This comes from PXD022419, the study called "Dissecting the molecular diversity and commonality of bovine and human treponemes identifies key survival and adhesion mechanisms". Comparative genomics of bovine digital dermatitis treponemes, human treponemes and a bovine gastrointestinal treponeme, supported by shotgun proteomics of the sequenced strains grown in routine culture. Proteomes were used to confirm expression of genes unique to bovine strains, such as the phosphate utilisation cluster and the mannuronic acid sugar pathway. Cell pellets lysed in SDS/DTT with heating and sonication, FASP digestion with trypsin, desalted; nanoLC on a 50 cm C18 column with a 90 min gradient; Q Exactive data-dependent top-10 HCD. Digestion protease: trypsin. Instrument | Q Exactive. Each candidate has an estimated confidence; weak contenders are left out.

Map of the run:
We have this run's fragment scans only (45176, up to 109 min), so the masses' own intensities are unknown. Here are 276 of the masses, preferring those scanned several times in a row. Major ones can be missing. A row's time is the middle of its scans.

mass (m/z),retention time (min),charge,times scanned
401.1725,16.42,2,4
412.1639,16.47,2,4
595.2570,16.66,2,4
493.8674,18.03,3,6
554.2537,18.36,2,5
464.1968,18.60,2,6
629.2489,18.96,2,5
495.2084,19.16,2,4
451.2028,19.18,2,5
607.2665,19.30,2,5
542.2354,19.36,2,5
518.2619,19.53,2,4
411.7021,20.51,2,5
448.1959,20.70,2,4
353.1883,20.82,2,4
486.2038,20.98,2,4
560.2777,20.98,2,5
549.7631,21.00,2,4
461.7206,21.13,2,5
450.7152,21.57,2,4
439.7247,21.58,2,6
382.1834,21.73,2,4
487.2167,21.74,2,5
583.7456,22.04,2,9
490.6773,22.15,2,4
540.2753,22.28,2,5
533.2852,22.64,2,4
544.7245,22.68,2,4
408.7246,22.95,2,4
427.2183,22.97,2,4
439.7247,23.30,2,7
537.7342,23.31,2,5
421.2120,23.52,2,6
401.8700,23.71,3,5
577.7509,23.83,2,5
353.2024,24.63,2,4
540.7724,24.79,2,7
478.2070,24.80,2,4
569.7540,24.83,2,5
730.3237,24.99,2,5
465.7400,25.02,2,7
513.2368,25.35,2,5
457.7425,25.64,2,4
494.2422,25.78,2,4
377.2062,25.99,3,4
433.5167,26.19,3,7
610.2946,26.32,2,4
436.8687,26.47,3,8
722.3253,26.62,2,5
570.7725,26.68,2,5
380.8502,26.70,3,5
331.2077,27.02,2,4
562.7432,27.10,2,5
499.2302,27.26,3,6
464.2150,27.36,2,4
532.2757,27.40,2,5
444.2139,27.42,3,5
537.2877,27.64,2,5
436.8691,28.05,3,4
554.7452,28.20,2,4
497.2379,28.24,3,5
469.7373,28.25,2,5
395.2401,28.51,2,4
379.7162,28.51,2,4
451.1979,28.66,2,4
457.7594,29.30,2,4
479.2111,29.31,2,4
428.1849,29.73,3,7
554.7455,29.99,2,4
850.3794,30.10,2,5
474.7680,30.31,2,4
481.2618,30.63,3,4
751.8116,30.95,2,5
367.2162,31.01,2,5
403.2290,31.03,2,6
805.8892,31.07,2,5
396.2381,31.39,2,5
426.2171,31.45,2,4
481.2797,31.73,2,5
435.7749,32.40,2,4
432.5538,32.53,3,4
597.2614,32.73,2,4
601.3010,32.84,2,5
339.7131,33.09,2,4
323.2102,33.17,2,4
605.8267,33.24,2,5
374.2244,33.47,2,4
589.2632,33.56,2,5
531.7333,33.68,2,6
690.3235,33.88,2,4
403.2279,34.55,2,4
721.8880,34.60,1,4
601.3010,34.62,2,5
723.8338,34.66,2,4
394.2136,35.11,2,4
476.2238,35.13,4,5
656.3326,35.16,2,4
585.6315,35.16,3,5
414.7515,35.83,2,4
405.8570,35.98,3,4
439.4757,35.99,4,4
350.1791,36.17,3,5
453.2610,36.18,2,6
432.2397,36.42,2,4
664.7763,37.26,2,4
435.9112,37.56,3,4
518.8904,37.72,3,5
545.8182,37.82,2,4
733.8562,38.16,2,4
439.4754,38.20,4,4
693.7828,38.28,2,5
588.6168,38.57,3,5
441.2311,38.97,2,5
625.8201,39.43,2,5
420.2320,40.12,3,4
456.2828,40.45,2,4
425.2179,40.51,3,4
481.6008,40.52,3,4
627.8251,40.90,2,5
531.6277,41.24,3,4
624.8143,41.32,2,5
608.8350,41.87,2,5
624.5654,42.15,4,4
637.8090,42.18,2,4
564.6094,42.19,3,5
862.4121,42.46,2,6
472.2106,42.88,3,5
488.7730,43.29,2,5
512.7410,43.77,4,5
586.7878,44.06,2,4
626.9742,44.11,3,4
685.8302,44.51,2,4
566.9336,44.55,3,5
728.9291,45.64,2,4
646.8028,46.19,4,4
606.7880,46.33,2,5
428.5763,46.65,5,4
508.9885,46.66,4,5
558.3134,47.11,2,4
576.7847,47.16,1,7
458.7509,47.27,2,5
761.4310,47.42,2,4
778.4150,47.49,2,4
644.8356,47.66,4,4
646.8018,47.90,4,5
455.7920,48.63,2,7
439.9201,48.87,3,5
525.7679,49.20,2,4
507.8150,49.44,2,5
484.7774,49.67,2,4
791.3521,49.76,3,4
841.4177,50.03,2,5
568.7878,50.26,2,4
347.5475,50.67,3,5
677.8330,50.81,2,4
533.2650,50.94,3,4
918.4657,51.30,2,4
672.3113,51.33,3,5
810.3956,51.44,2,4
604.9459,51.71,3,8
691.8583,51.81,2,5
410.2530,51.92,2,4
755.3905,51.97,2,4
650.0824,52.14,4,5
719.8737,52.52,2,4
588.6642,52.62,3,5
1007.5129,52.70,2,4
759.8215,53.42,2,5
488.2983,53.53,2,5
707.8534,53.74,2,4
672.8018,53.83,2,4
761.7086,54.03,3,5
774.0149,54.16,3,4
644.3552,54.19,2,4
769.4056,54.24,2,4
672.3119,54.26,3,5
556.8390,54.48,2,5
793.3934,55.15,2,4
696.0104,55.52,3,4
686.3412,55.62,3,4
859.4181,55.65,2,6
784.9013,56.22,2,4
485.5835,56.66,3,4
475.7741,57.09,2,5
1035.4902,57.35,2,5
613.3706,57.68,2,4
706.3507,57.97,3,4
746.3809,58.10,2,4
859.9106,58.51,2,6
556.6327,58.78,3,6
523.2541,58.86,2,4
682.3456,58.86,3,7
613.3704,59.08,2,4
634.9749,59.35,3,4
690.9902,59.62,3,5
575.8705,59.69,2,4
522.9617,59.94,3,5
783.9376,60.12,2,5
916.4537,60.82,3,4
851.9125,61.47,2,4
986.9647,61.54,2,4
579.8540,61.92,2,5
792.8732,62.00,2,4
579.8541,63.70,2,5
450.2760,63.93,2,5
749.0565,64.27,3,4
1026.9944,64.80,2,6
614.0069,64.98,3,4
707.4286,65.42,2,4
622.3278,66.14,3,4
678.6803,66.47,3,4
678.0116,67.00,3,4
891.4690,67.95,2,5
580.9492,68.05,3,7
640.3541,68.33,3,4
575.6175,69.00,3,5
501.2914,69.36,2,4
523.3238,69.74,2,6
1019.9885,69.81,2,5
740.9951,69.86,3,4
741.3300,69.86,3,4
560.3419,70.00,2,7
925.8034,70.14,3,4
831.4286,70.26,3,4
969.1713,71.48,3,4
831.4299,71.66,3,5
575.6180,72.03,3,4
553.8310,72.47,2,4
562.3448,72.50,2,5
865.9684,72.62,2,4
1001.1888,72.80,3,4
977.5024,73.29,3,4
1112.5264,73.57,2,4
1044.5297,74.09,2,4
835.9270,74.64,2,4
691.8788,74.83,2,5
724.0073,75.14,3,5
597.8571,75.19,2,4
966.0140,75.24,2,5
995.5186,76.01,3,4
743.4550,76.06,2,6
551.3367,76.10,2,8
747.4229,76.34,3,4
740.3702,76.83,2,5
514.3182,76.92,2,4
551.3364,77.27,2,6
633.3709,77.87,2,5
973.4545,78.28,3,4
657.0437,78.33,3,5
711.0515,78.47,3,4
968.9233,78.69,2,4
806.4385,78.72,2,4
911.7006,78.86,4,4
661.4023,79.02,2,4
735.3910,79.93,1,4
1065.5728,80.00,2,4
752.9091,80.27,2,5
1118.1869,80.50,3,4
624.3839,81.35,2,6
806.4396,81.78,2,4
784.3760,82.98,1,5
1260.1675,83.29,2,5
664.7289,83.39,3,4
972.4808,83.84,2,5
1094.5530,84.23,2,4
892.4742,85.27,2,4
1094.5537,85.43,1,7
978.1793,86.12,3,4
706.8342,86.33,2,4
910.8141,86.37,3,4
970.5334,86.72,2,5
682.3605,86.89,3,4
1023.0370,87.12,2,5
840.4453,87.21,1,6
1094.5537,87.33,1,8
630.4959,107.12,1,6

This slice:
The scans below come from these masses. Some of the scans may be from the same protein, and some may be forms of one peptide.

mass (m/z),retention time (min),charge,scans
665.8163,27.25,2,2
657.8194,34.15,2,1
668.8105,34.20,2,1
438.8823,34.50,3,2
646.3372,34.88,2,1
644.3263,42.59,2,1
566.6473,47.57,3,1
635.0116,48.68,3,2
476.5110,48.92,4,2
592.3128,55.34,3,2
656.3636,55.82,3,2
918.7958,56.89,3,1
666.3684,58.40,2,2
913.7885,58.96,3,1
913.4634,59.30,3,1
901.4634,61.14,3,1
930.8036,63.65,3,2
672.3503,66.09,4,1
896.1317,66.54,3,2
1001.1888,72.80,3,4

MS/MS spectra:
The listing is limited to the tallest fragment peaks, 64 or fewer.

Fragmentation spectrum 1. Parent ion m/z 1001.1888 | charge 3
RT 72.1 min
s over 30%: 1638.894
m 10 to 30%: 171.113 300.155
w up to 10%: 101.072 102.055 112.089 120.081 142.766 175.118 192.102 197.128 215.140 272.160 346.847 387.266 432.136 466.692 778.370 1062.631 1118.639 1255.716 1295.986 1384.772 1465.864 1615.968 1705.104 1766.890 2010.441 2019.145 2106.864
Assignments: y1 +R at 175.118; y3 +VI at 387.266; y11 at 1255.716; y16 at 1638.894; b2 +LG at 171.113; b3 +E at 300.155; a3 at 272.160; int(IT-H2O) at 197.128; int(IT) at 215.140; imm Q at 101.072; imm E at 102.055; imm F at 120.081
Call: LGEITGMDAFSLQPSAGAHGEFTALLVIR
Probability: 90%

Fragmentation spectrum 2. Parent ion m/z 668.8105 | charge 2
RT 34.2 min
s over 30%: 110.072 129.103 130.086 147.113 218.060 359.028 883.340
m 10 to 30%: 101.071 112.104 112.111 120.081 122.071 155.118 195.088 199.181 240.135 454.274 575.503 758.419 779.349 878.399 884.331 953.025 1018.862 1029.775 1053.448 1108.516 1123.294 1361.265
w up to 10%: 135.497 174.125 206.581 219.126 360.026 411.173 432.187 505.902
Assignments: y1 +K at 147.113; y4 +LGH at 454.274; y7 +MGD[+21.9819] at 779.349; b2 +GC[+57.0215] at 218.060; b8 at 883.340; b10 +LG at 1053.448; y1-H2O at 129.103; y1-NH3 at 130.086; int(GH) at 195.088; imm Q at 101.071; imm H at 110.072
Call: GC[+57.0215]IQVMGDLGHK + a sodium ion in place of a proton (+21.982 Da) (site open)
Probability: 90%

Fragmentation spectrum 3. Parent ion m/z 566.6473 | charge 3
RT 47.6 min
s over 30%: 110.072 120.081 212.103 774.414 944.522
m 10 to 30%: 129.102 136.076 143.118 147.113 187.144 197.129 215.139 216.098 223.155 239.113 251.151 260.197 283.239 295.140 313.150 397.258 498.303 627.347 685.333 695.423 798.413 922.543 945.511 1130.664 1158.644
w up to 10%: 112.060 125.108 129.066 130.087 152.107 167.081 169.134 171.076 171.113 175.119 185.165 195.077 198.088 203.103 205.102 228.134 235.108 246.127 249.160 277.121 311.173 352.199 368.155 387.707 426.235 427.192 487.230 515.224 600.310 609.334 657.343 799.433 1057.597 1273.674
Assignments: y1 +K at 147.113; y2 +I at 260.197; y3 +H at 397.258; y4 +T at 498.303; y5 +E at 627.347; y6 +F at 774.414; y6^2 at 387.707; y8 +GL at 944.522; y9 +L at 1057.597; y10 +T at 1158.644; b2 +LT at 215.139; b4 +NP at 426.235; y1-H2O at 129.102; y1-NH3 at 130.087; y5-H2O at 609.334; b2-H2O at 197.129; b3-H2O at 311.173; a2 at 187.144; int(LG-CO) at 143.118; int(LG) at 171.113; int(TN-H2O) at 198.088; int(NP) at 212.103; int(TN) at 216.098; int(HI-CO) at 223.155; int(TH) at 239.113; int(HI) at 251.151; int(FE) at 277.121; int(TNP-H2O) at 295.140; int(TNP) at 313.150; int(THI) at 352.199; int(ETH) at 368.155; int(TNPN) at 427.192; int(FETH) at 515.224; imm H at 110.072; imm F at 120.081
Call: LTNPNTLGLFETHIK
Probability: 99%

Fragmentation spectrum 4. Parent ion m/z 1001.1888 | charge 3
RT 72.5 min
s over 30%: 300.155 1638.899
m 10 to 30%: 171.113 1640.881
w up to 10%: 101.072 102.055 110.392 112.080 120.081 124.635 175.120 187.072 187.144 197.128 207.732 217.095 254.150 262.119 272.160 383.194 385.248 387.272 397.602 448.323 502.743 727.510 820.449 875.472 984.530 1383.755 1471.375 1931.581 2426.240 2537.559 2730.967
Same precursor as scan 1 and at about the same time. The peaks in common include scan 1's b2, b3, y1, y3 and y16.
Assignments: y1 +R at 175.120; y3 +VI at 387.272; y16 at 1638.899; b2 +LG at 171.113; b3 +E at 300.155; y17-NH3^2 at 875.472; a3 at 272.160; int(GE) at 187.072; imm Q at 101.072; imm E at 102.055; imm F at 120.081
Call: LGEITGMDAFSLQPSAGAHGEFTALLVIR
Probability: 60%

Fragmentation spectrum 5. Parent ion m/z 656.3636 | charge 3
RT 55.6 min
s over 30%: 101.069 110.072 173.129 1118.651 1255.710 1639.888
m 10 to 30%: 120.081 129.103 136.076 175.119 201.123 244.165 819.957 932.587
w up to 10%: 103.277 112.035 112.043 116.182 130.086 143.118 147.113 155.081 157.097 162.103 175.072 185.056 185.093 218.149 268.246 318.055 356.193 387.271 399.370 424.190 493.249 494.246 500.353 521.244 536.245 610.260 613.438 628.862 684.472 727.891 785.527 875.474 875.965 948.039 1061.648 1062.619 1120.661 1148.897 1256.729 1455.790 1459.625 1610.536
Compared with scan 1, the neutral mass is about 1034.48 Da lighter. The peaks in common include that scan's y1, y3 and y11.
Assignments: y1 +R at 175.119; y3 +VI at 387.271; y4 +L at 500.353; y5 +L at 613.438; y6 +A at 684.472; y7 +T at 785.527; y8 +F at 932.587; y9 +E at 1061.648; y10 +G at 1118.651; y11 +H at 1255.710; y16^2 at 819.957; b2 +SL at 201.123; y17-NH3^2 at 875.474; a2 at 173.129; int(PS-CO) at 157.097; int(PS) at 185.093; int(PSAGAH) at 521.244; imm Q at 101.069; imm H at 110.072; imm F at 120.081
Call: SLQPSAGAHGEFTALLVIR
Probability: 99%

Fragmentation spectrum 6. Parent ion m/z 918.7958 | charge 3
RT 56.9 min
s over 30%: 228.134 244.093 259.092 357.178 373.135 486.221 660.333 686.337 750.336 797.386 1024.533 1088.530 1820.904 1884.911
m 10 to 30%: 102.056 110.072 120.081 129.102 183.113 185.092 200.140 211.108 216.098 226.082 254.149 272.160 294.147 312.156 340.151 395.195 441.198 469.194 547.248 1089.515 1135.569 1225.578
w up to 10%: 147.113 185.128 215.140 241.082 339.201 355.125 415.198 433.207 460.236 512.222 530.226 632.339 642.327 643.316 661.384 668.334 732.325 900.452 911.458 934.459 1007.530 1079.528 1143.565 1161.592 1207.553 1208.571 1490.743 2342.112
Assignments: y1 +K at 147.113; y2 +M[+15.9949] at 294.147; y3 +T at 395.195; y6 +PEE at 750.336; y9 +PLQ at 1088.530; y10 +H at 1225.578; y16 at 1884.911; b2 +LN at 228.134; b3 +E at 357.178; b4 +E at 486.221; y1-H2O at 129.102; y6-CH4SO at 686.337; y6-H2O at 732.325; y9-CH4SO at 1024.533; y10-CH4SO at 1161.592; y10-NH3 at 1208.571; y16-NH3^2 at 934.459; b2-NH3 at 211.108; b3-NH3 at 340.151; b4-NH3 at 469.194; a2 at 200.140; int(IAS-H2O) at 254.149; int(IAS) at 272.160; int(PLQ) at 339.201; int(NEE-H2O) at 355.125; int(NEE) at 373.135; int(PSFT) at 433.207; int(PSFTN) at 547.248; int(PSFTNI) at 660.333; imm E at 102.056; imm H at 110.072; imm F at 120.081
Call: LNEEIASLPSFTNIHPLQPEETM[+15.9949]K
Probability: 90%

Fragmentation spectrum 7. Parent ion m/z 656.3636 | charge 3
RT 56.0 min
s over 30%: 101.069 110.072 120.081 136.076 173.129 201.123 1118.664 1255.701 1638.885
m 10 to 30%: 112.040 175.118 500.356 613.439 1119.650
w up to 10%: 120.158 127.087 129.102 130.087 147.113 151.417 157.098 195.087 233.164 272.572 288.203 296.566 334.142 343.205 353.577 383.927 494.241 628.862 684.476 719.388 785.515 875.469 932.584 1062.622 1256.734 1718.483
The same precursor as scan 5 and at about the same time. Shared peaks include that scan's y1, y4, y5, y6, y7, y8, y10 and y11.
Assignments: y1 +R at 175.118; y2 +I at 288.203; y4 +LV at 500.356; y5 +L at 613.439; y6 +A at 684.476; y7 +T at 785.515; y8 +F at 932.584; y10 +GE at 1118.664; y11 +H at 1255.701; y16 at 1638.885; b2 +SL at 201.123; y14-NH3^2 at 719.388; y17-NH3^2 at 875.469; a2 at 173.129; int(HG) at 195.087; imm Q at 101.069; imm H at 110.072; imm F at 120.081
Call: SLQPSAGAHGEFTALLVIR
Probability: 99%

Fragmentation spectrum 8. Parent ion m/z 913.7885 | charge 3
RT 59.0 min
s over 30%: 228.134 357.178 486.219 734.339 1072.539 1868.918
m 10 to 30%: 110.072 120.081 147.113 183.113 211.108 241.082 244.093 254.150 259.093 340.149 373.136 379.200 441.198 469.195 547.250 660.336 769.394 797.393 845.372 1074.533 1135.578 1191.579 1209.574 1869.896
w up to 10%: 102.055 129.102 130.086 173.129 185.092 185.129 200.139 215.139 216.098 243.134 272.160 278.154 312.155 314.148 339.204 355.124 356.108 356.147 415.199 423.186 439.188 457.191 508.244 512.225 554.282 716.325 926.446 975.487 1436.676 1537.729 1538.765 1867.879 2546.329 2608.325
Compared with scan 6, this peptide measures about 15.02 Da lighter. The peaks in common include scan 6's b2, b3, b4 and y1. Moved by the same mass: scan 6's y16 to 1869.896.
Assignments: y1 +K at 147.113; y2 +M at 278.154; y3 +T at 379.200; y4 +E at 508.244; y6 +PE at 734.339; y8 +LQ at 975.487; y9 +P at 1072.539; y13 at 1538.765; y16 +PSF at 1869.896; b2 +LN at 228.134; b3 +E at 357.178; b4 +E at 486.219; y1-H2O at 129.102; y1-NH3 at 130.086; y6-H2O at 716.325; y7-NH3 at 845.372; y7-NH3^2 at 423.186; y10-H2O at 1191.579; y16-H2O^2 at 926.446; b2-NH3 at 211.108; b3-NH3 at 340.149; b4-NH3 at 469.195; a2 at 200.139; int(PS) at 185.092; int(IA) at 185.129; int(EI-CO) at 215.139; int(NE-CO) at 216.098; int(EE-H2O) at 241.082; int(EI) at 243.134; int(NE) at 244.093; int(IAS-H2O) at 254.150; int(EE) at 259.093; int(IAS) at 272.160; int(PLQ) at 339.204; int(NEE-H2O) at 355.124; int(PEE) at 356.147; int(NEE) at 373.136; int(PEET) at 457.191; imm E at 102.055; imm H at 110.072; imm F at 120.081
Call: LNEEIASLPSFTN[+0.9840]IHPLQPEETMK
Probability: 65%
Could also be: LNEEIASLPSFTNIHPLQPEETMK with an M+1 precursor - 10%

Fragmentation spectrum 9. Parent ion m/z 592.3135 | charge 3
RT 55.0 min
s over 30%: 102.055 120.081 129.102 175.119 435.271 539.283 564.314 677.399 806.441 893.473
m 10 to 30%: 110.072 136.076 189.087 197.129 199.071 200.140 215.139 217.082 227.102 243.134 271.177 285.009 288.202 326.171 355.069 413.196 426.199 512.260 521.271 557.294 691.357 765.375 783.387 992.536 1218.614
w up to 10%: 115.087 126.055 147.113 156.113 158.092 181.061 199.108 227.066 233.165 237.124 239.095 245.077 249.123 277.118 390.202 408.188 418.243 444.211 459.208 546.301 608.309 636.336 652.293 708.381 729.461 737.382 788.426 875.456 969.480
Assignments: y1 +R at 175.119; y2 +I at 288.202; y3 +F at 435.271; y4 +E at 564.314; y5 +L at 677.399; y6 +E at 806.441; y7 +S at 893.473; y8 +V at 992.536; b2 +ED at 245.077; b4 +AK at 444.211; b5 +L at 557.294; b7 +PE at 783.387; b9 +VS at 969.480; y1-NH3 at 158.092; y2-NH3 at 271.177; y3-NH3 at 418.243; y4-H2O at 546.301; y6-H2O at 788.426; y7-H2O at 875.456; b2-H2O at 227.066; b4-H2O at 426.199; b5-H2O at 539.283; b6-H2O at 636.336; b7-H2O at 765.375; a1 at 102.055; a2 at 217.082; int(PE-CO) at 199.108; int(AK) at 200.140; int(EL-CO) at 215.139; int(PE) at 227.102; int(EL) at 243.134; int(EF-CO) at 249.123; int(EF) at 277.118; int(PEV) at 326.171; int(LEF) at 390.202; int(SELE) at 459.208; imm F at 120.081
Call: EDAKLPEVSELEFIR
Probability: 99%
Looks chimeric with: AFHGVPVFNLSQLSEK (3+, m/z 591.65): y1 at 147.113; b4 at 413.196; b5 at 512.260; y6 at 691.357; b7 at 708.381

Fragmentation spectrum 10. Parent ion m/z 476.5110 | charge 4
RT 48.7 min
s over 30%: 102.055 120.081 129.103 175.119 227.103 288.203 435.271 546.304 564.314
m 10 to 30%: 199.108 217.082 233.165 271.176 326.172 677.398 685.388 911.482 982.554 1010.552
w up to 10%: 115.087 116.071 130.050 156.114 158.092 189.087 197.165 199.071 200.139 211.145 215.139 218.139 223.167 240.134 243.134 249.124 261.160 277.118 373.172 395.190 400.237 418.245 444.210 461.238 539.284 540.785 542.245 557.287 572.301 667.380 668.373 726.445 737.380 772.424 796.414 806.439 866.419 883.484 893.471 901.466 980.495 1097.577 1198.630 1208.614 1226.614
Compared with scan 9, this peptide measures about 128.10 Da heavier. Shared peaks include that scan's y1, y2, y3, y4, y5, y6 and y7. Shifted by that mass: that scan's b2 to 373.172 (b3 here), b4 to 572.301 (b5 here), b5 to 685.388 (b6 here), b7 to 911.482 (b8 here), b9 to 1097.577 (b10 here).
Assignments: y1 +R at 175.119; y2 +I at 288.203; y3 +F at 435.271; y3^2 at 218.139; y4 +E at 564.314; y5 +L at 677.398; y6 +E at 806.439; y7 +S at 893.471; b3 +KED at 373.172; b4 +A at 444.210; b5 +K at 572.301; b6 +L at 685.388; b8 +PE at 911.482; b9 +V at 1010.552; b10 +S at 1097.577; b14^3 at 539.284; y1-NH3 at 158.092; y2-NH3 at 271.176; y3-NH3 at 418.245; y4-H2O at 546.304; b2-H2O at 240.134; b6-H2O at 667.380; b10-NH3^2 at 540.785; b11-H2O at 1208.614; a8 at 883.484; a9 at 982.554; int(SE-CO) at 189.087; int(SE-H2O) at 199.071; int(PE-CO) at 199.108; int(AK) at 200.139; int(LP) at 211.145; int(EL-CO) at 215.139; int(SE) at 217.082; int(PE) at 227.103; int(FI-CO) at 233.165; int(EL) at 243.134; int(EF-CO) at 249.124; int(FI) at 261.160; int(EF) at 277.118; int(PEV) at 326.172; int(PEVSE) at 542.245; imm E at 102.055; imm F at 120.081
Call: KEDAKLPEVSELEFIR
Probability: 99%

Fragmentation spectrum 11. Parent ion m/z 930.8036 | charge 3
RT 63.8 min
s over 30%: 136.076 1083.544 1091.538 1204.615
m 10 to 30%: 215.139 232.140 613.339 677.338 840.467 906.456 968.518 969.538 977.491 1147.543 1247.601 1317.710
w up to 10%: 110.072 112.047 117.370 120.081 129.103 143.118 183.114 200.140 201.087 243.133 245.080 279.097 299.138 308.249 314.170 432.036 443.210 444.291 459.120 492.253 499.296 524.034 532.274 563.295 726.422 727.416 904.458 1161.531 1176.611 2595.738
Assignments: none
Call: unidentified

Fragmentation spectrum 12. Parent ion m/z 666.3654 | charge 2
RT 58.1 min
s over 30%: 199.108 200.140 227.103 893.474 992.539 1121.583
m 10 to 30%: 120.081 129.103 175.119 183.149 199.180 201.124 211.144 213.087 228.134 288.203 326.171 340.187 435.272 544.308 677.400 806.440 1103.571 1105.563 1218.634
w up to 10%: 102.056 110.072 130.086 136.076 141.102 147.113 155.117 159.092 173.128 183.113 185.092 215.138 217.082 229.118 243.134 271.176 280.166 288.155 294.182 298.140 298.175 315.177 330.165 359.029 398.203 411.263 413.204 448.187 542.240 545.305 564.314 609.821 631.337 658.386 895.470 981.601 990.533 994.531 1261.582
Compared with scan 9, this peptide measures about 443.20 Da lighter. Shared peaks include that scan's y1, y2, y3, y4, y5, y6, y7 and y8. Moved by the same mass: scan 9's b7 to 340.187 (b3 here).
Assignments: y1 +R at 175.119; y2 +I at 288.203; y3 +F at 435.272; y4 +E at 564.314; y5 +L at 677.400; y6 +E at 806.440; y7 +S at 893.474; y8 +V at 992.539; y9 +E at 1121.583; y10 +P at 1218.634; y10^2 at 609.821; b2 +LP at 211.144; b3 +E at 340.187; y2-NH3 at 271.176; y9-H2O at 1103.571; a2 at 183.149; int(PE-CO) at 199.108; int(EV-CO) at 201.124; int(EL-CO) at 215.138; int(SE) at 217.082; int(PE) at 227.103; int(EV) at 229.118; int(EL) at 243.134; int(PEV) at 326.171; int(SEL) at 330.165; int(PEVS) at 413.204; imm E at 102.056; imm F at 120.081
Call: LPEVSELEFIR
Probability: 99%

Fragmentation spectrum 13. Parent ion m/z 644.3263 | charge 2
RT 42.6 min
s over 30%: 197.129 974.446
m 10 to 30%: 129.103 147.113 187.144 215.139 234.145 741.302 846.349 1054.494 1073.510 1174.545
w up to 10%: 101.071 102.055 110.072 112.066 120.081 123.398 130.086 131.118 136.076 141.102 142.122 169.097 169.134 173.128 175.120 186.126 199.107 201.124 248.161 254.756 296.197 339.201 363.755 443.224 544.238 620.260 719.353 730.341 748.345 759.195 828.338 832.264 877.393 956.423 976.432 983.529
Assignments: y1 +K at 147.113; y2 +S at 234.145; y6 at 748.345; y7 +E at 877.393; y8 +P at 974.446; y9 +V at 1073.510; y10 +T at 1174.545; b2 +IT at 215.139; b9 at 1054.494; y1-H2O at 129.103; y1-NH3 at 130.086; y6-H2O at 730.341; y8-H2O at 956.423; b2-H2O at 197.129; b3-H2O at 296.197; a2 at 187.144; int(TV-CO) at 173.128; int(TV) at 201.124; int(PEYTLD[+21.9819]) at 741.302; imm E at 102.055; imm Y at 136.076
Call: ITVPEYTLDSK and a sodium ion in place of a proton (+21.982 Da), position not fixed by the fragments
Probability: 90%

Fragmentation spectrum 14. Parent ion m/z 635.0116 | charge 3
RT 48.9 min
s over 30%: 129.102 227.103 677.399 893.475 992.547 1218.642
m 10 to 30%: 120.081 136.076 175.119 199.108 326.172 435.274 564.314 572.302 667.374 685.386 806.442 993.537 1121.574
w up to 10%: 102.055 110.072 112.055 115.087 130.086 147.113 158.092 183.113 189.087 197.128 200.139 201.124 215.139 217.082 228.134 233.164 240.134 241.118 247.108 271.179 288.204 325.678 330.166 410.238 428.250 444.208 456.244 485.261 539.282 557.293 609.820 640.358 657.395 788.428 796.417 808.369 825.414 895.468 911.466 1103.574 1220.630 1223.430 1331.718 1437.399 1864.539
Same neutral mass as scan 10, in a different charge state and at about the same time. Recurring here: that scan's b6, y1, y2, y3, y4, y5, y6 and y7.
Assignments: y1 +R at 175.119; y2 +I at 288.204; y3 +F at 435.274; y4 +E at 564.314; y5 +L at 677.399; y6 +E at 806.442; y7 +S at 893.475; y8 +V at 992.547; y9 +E at 1121.574; y10 +P at 1218.642; y10^2 at 609.820; y11 +L at 1331.718; b4 at 444.208; b5 +K at 572.302; b6 +L at 685.386; b8^2 +PE at 456.244; y1-NH3 at 158.092; y2-NH3 at 271.179; y6-H2O at 788.428; y9-H2O at 1103.574; b2-H2O at 240.134; b2-NH3 at 241.118; b6-H2O at 667.374; b9-NH3 at 993.537; a6 at 657.395; int(SE-CO) at 189.087; int(PE-CO) at 199.108; int(AK) at 200.139; int(SE) at 217.082; int(PE) at 227.103; int(PEV) at 326.172; int(SEL) at 330.166; int(DAKL) at 428.250; imm E at 102.055; imm F at 120.081
Call: KEDAKLPEVSELEFIR
Probability: 99%

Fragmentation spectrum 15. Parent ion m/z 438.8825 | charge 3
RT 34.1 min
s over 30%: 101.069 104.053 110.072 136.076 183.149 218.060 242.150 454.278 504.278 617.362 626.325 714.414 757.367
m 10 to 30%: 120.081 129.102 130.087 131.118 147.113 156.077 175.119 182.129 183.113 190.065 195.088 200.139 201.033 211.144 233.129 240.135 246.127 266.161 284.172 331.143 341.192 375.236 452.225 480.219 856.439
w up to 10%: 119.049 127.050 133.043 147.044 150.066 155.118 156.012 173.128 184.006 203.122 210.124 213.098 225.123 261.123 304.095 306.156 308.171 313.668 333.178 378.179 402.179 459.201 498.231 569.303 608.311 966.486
Against scan 2, the neutral mass is about 21.98 Da lighter. Shared peaks include that scan's b2, y1 and y4. Shifted by that mass: scan 2's y7 to 757.367.
Assignments: y1 +K at 147.113; y2 +H at 284.172; y3 +G at 341.192; y4 +L at 454.278; y5 +D at 569.303; y6 +G at 626.325; y6^2 at 313.668; y7 +M at 757.367; y8 +V at 856.439; b2 +GC[+57.0215] at 218.060; b3 +I at 331.143; b4 +Q at 459.201; y1-H2O at 129.102; y1-NH3 at 130.087; y2-H2O at 266.161; y6-H2O at 608.311; y9-H2O at 966.486; a2 at 190.065; int(MGD) at 304.095; int(LGH) at 308.171; int(C[+57.0215]IQ) at 402.179; imm M at 104.053; imm H at 110.072; imm C(cam) at 133.043
Call: GC[+57.0215]IQVMGDLGHK
Probability: 99%
Looks chimeric with: YPIESLR (2+, m/z 439.24): y1 at 175.119; b2 at 261.123; y3 at 375.236; y4 at 504.278; y5 at 617.362; y6 at 714.414

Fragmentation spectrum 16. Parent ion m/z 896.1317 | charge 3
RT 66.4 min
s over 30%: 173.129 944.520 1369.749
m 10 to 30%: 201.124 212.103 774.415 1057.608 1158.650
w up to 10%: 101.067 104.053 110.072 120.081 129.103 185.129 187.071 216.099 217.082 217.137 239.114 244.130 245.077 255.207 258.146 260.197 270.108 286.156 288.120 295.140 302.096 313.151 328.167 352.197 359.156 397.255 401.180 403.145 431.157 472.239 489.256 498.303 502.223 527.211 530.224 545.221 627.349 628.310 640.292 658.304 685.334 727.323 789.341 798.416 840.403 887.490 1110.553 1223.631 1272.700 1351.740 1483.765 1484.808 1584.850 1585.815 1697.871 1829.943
Against scan 3, the neutral mass is about 988.45 Da heavier. The peaks in common include scan 3's y2, y3, y4, y5, y6, y8, y9 and y10.
Assignments: y2 +IK at 260.197; y3 +H at 397.255; y4 +T at 498.303; y5 +E at 627.349; y6 +F at 774.415; y7 +L at 887.490; y8 +G at 944.520; y9 +L at 1057.608; y10 +T at 1158.650; y11 +N at 1272.700; y12 +P at 1369.749; y14 +TN at 1584.850; b2 +TV at 201.124; b3 +G at 258.146; b5 +ED at 502.223; y1-H2O at 129.103; y12-H2O at 1351.740; b8-H2O at 727.323; b9-H2O at 840.403; a2 at 173.129; int(AL) at 185.129; int(GE) at 187.071; int(NP) at 212.103; int(TN) at 216.099; int(DT) at 217.082; int(TH) at 239.114; int(TAA) at 244.130; int(ED) at 245.077; int(DTA-H2O) at 270.108; int(DTA) at 288.120; int(TNP-H2O) at 295.140; int(GED) at 302.096; int(TNP) at 313.151; int(THI) at 352.197; int(DTAA) at 359.156; int(GEDT) at 403.145; imm M at 104.053; imm H at 110.072; imm F at 120.081
Call: TVGEDTAALMLTNPNTLGLFETHIK
Probability: 99%

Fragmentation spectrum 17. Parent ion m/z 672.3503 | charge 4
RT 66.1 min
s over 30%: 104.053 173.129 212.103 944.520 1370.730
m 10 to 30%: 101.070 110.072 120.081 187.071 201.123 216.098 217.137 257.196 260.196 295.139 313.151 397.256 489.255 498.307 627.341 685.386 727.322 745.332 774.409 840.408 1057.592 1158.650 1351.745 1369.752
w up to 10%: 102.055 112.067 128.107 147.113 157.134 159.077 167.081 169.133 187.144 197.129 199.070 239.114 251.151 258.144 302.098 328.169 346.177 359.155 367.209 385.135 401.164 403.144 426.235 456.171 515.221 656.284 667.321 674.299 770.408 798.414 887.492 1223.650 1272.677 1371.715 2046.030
Same neutral mass as scan 16, in a different charge state and at about the same time. Recurring here: that scan's y5, y6, y7, y8, y9, y10, y11 and y12.
Assignments: y1 +K at 147.113; y2 +I at 260.196; y3 +H at 397.256; y4 +T at 498.307; y5 +E at 627.341; y6 +F at 774.409; y7 +L at 887.492; y8 +G at 944.520; y9 +L at 1057.592; y10 +T at 1158.650; y11 +N at 1272.677; y12 +P at 1369.752; y12^2 at 685.386; b2 +TV at 201.123; b3 +G at 258.144; b7 at 674.299; b8 +A at 745.332; y12-H2O at 1351.745; b7-H2O at 656.284; b8-H2O at 727.322; b9-H2O at 840.408; a2 at 173.129; int(GE-CO) at 159.077; int(GE) at 187.071; int(NP) at 212.103; int(TN) at 216.098; int(TH) at 239.114; int(HI) at 251.151; int(TNP-H2O) at 295.139; int(GED) at 302.098; int(TNP) at 313.151; int(MLT-H2O) at 328.169; int(MLT) at 346.177; int(DTAA) at 359.155; int(VGED) at 401.164; int(GEDT) at 403.144; int(LTNP) at 426.235; int(FETH) at 515.221; imm E at 102.055; imm M at 104.053; imm H at 110.072; imm F at 120.081
Call: TVGEDTAALMLTNPNTLGLFETHIK
Probability: 99%

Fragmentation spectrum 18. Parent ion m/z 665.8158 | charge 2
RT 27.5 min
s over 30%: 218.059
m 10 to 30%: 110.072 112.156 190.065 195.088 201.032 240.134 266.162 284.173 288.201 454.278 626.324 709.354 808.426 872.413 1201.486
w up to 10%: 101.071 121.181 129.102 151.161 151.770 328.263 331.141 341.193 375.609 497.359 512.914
Compared with scan 15, the neutral mass is about 15.99 Da heavier. Recurring here: scan 15's b2, b3, y2, y3, y4 and y6. Shifted by that mass: scan 15's y8 to 872.413.
Assignments: y2 +HK at 284.173; y3 +G at 341.193; y4 +L at 454.278; y6 +GD at 626.324; y8 +VM[+15.9949] at 872.413; b2 +GC[+57.0215] at 218.059; b3 +I at 331.141; y1-H2O at 129.102; y2-H2O at 266.162; y8-CH4SO at 808.426; a2 at 190.065; int(GH) at 195.088; imm Q at 101.071; imm H at 110.072
Call: GC[+57.0215]IQVM[+15.9949]GDLGHK
Probability: 99%

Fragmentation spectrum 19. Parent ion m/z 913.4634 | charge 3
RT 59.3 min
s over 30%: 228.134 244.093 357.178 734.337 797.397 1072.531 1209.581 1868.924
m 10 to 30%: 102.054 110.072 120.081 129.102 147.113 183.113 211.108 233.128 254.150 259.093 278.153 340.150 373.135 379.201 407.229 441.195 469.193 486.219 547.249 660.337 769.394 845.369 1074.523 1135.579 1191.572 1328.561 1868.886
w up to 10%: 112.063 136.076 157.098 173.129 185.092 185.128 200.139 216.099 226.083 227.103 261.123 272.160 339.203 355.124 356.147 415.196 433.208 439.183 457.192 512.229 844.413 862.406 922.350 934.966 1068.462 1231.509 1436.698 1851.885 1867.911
Against scan 6, the neutral mass is about 16.00 Da lighter. Recurring here: that scan's b2, b3, b4 and y1. Moved by the same mass: that scan's y2 to 278.153, y3 to 379.201, y6 to 734.337, y9 to 1072.531, y10 to 1209.581.
Assignments: y1 +K at 147.113; y2 +M at 278.153; y3 +T at 379.201; y6 +PEE at 734.337; y7 +Q at 862.406; y9 +PL at 1072.531; y10 +H at 1209.581; y13^2 +TNI at 769.394; y16 +PSF at 1868.924; y16^2 at 934.966; b2 +LN at 228.134; b3 +E at 357.178; b4 +E at 486.219; y1-H2O at 129.102; y2-NH3 at 261.123; y7-NH3 at 845.369; y10-H2O at 1191.572; y16-NH3 at 1851.885; b2-NH3 at 211.108; b3-NH3 at 340.150; b4-NH3 at 469.193; a2 at 200.139; int(PS-CO) at 157.098; int(PS) at 185.092; int(IA) at 185.128; int(TN) at 216.099; int(NE-H2O) at 226.083; int(PE) at 227.103; int(NE) at 244.093; int(IAS-H2O) at 254.150; int(EE) at 259.093; int(IAS) at 272.160; int(PLQ) at 339.203; int(NEE-H2O) at 355.124; int(PEE) at 356.147; int(NEE) at 373.135; int(PSFT) at 433.208; int(PEET) at 457.192; int(PSFTN) at 547.249; int(PSFTNI) at 660.337; imm E at 102.054; imm H at 110.072; imm F at 120.081
Call: LNEEIASLPSFTNIHPLQPEETMK
Probability: 99%

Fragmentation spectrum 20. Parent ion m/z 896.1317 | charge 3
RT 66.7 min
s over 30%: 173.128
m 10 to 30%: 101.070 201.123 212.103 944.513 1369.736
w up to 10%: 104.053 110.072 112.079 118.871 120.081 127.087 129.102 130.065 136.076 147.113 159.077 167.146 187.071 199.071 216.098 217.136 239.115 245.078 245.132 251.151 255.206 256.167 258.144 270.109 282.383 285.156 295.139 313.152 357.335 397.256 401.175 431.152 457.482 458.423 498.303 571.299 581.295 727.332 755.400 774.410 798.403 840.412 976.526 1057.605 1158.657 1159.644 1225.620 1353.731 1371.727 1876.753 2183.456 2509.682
Same precursor as scan 16 and at about the same time. Recurring here: scan 16's b3, y3, y4, y6, y8, y9, y10 and y12.
Assignments: y1 +K at 147.113; y3 +HI at 397.256; y4 +T at 498.303; y6 +FE at 774.410; y8 +GL at 944.513; y9 +L at 1057.605; y10 +T at 1158.657; y12 +PN at 1369.736; b2 +TV at 201.123; b3 +G at 258.144; y1-H2O at 129.102; b8-H2O at 727.332; b9-H2O at 840.412; a2 at 173.128; int(GE-CO) at 159.077; int(GE) at 187.071; int(NP) at 212.103; int(TN) at 216.098; int(LM-CO) at 217.136; int(TH) at 239.115; int(ED) at 245.078; int(LM) at 245.132; int(HI) at 251.151; int(AAL) at 256.167; int(TNP-H2O) at 295.139; int(TNP) at 313.152; imm M at 104.053; imm H at 110.072; imm F at 120.081
Call: TVGEDTAALMLTNPNTLGLFETHIK
Probability: 90%

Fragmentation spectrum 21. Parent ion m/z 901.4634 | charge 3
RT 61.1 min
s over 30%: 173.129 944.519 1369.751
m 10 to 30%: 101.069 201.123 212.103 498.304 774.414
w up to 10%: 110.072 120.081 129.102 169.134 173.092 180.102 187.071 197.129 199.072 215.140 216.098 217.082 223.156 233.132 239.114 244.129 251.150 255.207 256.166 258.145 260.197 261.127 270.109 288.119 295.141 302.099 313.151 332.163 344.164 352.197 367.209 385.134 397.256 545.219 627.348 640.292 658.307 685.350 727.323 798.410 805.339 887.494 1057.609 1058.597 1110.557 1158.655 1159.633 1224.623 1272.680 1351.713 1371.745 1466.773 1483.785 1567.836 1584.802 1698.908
Against scan 16, the neutral mass is about 16.00 Da heavier. Recurring here: scan 16's y5, y6, y7, y8, y9, y10, y11 and y12.
Assignments: y2 +IK at 260.197; y3 +H at 397.256; y4 +T at 498.304; y5 +E at 627.348; y6 +F at 774.414; y7 +L at 887.494; y8 +G at 944.519; y9 +L at 1057.609; y10 +T at 1158.655; y11 +N at 1272.680; y12 +P at 1369.751; y13 +N at 1483.785; b2 +TV at 201.123; b3 +G at 258.145; y1-H2O at 129.102; y13-NH3 at 1466.773; b8-H2O at 727.323; a2 at 173.129; int(TA) at 173.092; int(GE) at 187.071; int(LT-H2O) at 197.129; int(DT-H2O) at 199.072; int(NP) at 212.103; int(LT) at 215.140; int(TN) at 216.098; int(DT) at 217.082; int(HI-CO) at 223.156; int(LM[+15.9949]-CO) at 233.132; int(TH) at 239.114; int(TAA) at 244.129; int(HI) at 251.150; int(AAL) at 256.166; int(LM[+15.9949]) at 261.127; int(DTA-H2O) at 270.109; int(DTA) at 288.119; int(TNP-H2O) at 295.141; int(GED) at 302.099; int(TNP) at 313.151; int(ALM[+15.9949]) at 332.163; int(THI) at 352.197; imm H at 110.072; imm F at 120.081
Call: TVGEDTAALM[+15.9949]LTNPNTLGLFETHIK
Probability: 99%

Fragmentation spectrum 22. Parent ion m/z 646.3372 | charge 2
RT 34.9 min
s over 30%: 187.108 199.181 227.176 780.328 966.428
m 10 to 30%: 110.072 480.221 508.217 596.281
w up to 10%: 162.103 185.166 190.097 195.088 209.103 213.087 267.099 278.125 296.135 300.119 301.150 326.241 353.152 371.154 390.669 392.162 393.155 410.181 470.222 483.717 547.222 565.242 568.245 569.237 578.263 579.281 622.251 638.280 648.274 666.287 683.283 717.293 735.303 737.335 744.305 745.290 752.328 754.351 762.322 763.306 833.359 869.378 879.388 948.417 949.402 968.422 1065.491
Assignments: y2 +PA at 187.108; y3 +N at 301.150; y6 +HGT at 596.281; y8 +SA at 754.351; y9 +D at 869.378; y10 +P at 966.428; y10^2 at 483.717; y11 +V at 1065.491; b2 +IL at 227.176; b3 +V at 326.241; y6-H2O at 578.263; y10-H2O at 948.417; y10-NH3 at 949.402; a2 at 199.181; int(HG) at 195.088; int(AH) at 209.103; int(PD) at 213.087; int(SAH-H2O) at 278.125; int(SAH) at 296.135; int(PDS) at 300.119; int(PDSA) at 371.154; int(HGTN) at 410.181; int(PDSAH) at 508.217; imm H at 110.072
Call: ILVPDSAHGTNPA
Probability: 99%

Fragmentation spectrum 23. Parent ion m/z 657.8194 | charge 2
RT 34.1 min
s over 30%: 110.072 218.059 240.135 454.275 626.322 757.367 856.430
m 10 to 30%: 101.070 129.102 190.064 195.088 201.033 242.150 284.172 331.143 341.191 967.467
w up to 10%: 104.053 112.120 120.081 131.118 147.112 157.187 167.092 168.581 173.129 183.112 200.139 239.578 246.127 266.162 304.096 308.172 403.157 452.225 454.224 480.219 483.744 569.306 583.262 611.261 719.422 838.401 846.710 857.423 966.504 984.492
Same neutral mass as scan 15, at another charge and at about the same time. Shared peaks include that scan's y1, y2, y3, y4, y5, y6, y7 and y8.
Assignments: y1 +K at 147.112; y2 +H at 284.172; y3 +G at 341.191; y4 +L at 454.275; y5 +D at 569.306; y6 +G at 626.322; y7 +M at 757.367; y8 +V at 856.430; y9 +Q at 984.492; b2 +GC[+57.0215] at 218.059; b3 +I at 331.143; y1-H2O at 129.102; y2-H2O at 266.162; y9-NH3 at 967.467; y9-H2O^2 at 483.744; a2 at 190.064; int(GH-CO) at 167.092; int(GH) at 195.088; int(IQ) at 242.150; int(MGD) at 304.096; int(LGH) at 308.172; imm Q at 101.070; imm M at 104.053; imm H at 110.072
Call: GC[+57.0215]IQVMGDLGHK
Probability: 99%

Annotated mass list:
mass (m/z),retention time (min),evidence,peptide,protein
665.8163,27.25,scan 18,GC[+57.0215]IQVM[+15.9949]GDLGHK,gcvP2
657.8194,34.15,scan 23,GC[+57.0215]IQVMGDLGHK,gcvP2
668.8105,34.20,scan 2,"GC[+57.0215]IQVMGDLGHK, carrying a sodium ion in place of a proton (+21.982 Da) at an undetermined site",gcvP2
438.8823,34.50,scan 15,GC[+57.0215]IQVMGDLGHK,gcvP2
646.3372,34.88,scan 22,ILVPDSAHGTNPA,gcvP2
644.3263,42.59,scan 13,"ITVPEYTLDSK plus a sodium ion in place of a proton (+21.982 Da), site not determined",gcvP2
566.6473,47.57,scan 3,LTNPNTLGLFETHIK,gcvP2
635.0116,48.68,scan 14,KEDAKLPEVSELEFIR,gcvP2
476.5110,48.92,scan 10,KEDAKLPEVSELEFIR,gcvP2
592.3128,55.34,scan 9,EDAKLPEVSELEFIR,gcvP2
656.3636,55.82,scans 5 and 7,SLQPSAGAHGEFTALLVIR,gcvP2
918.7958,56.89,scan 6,LNEEIASLPSFTNIHPLQPEETM[+15.9949]K,gcvP2
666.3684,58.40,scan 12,LPEVSELEFIR,gcvP2
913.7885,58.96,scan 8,LNEEIASLPSFTN[+0.9840]IHPLQPEETMK (uncertain),"gcvP2, if the peptide is right"
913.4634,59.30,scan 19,LNEEIASLPSFTNIHPLQPEETMK,gcvP2
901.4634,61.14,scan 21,TVGEDTAALM[+15.9949]LTNPNTLGLFETHIK,gcvP2
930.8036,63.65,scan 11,unassigned,-
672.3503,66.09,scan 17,TVGEDTAALMLTNPNTLGLFETHIK,gcvP2
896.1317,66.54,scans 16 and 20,TVGEDTAALMLTNPNTLGLFETHIK,gcvP2
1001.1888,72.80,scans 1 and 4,LGEITGMDAFSLQPSAGAHGEFTALLVIR,gcvP2

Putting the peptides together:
- Scans 1, 2, 3, 5, 6, 7, 9, 10, 12, 13, 14, 15, 16, 17, 18, 19, 20, 21, 22 and 23: 11 peptides of Probable glycine dehydrogenase (decarboxylating) subunit 2 (gcvP2, S6A4C1, Treponema pedis). These scans cover residues 20-30, 34-49, 79-143, 157-169 and 197-221 of its 483 residues. Scans 4 and 8 may belong here too.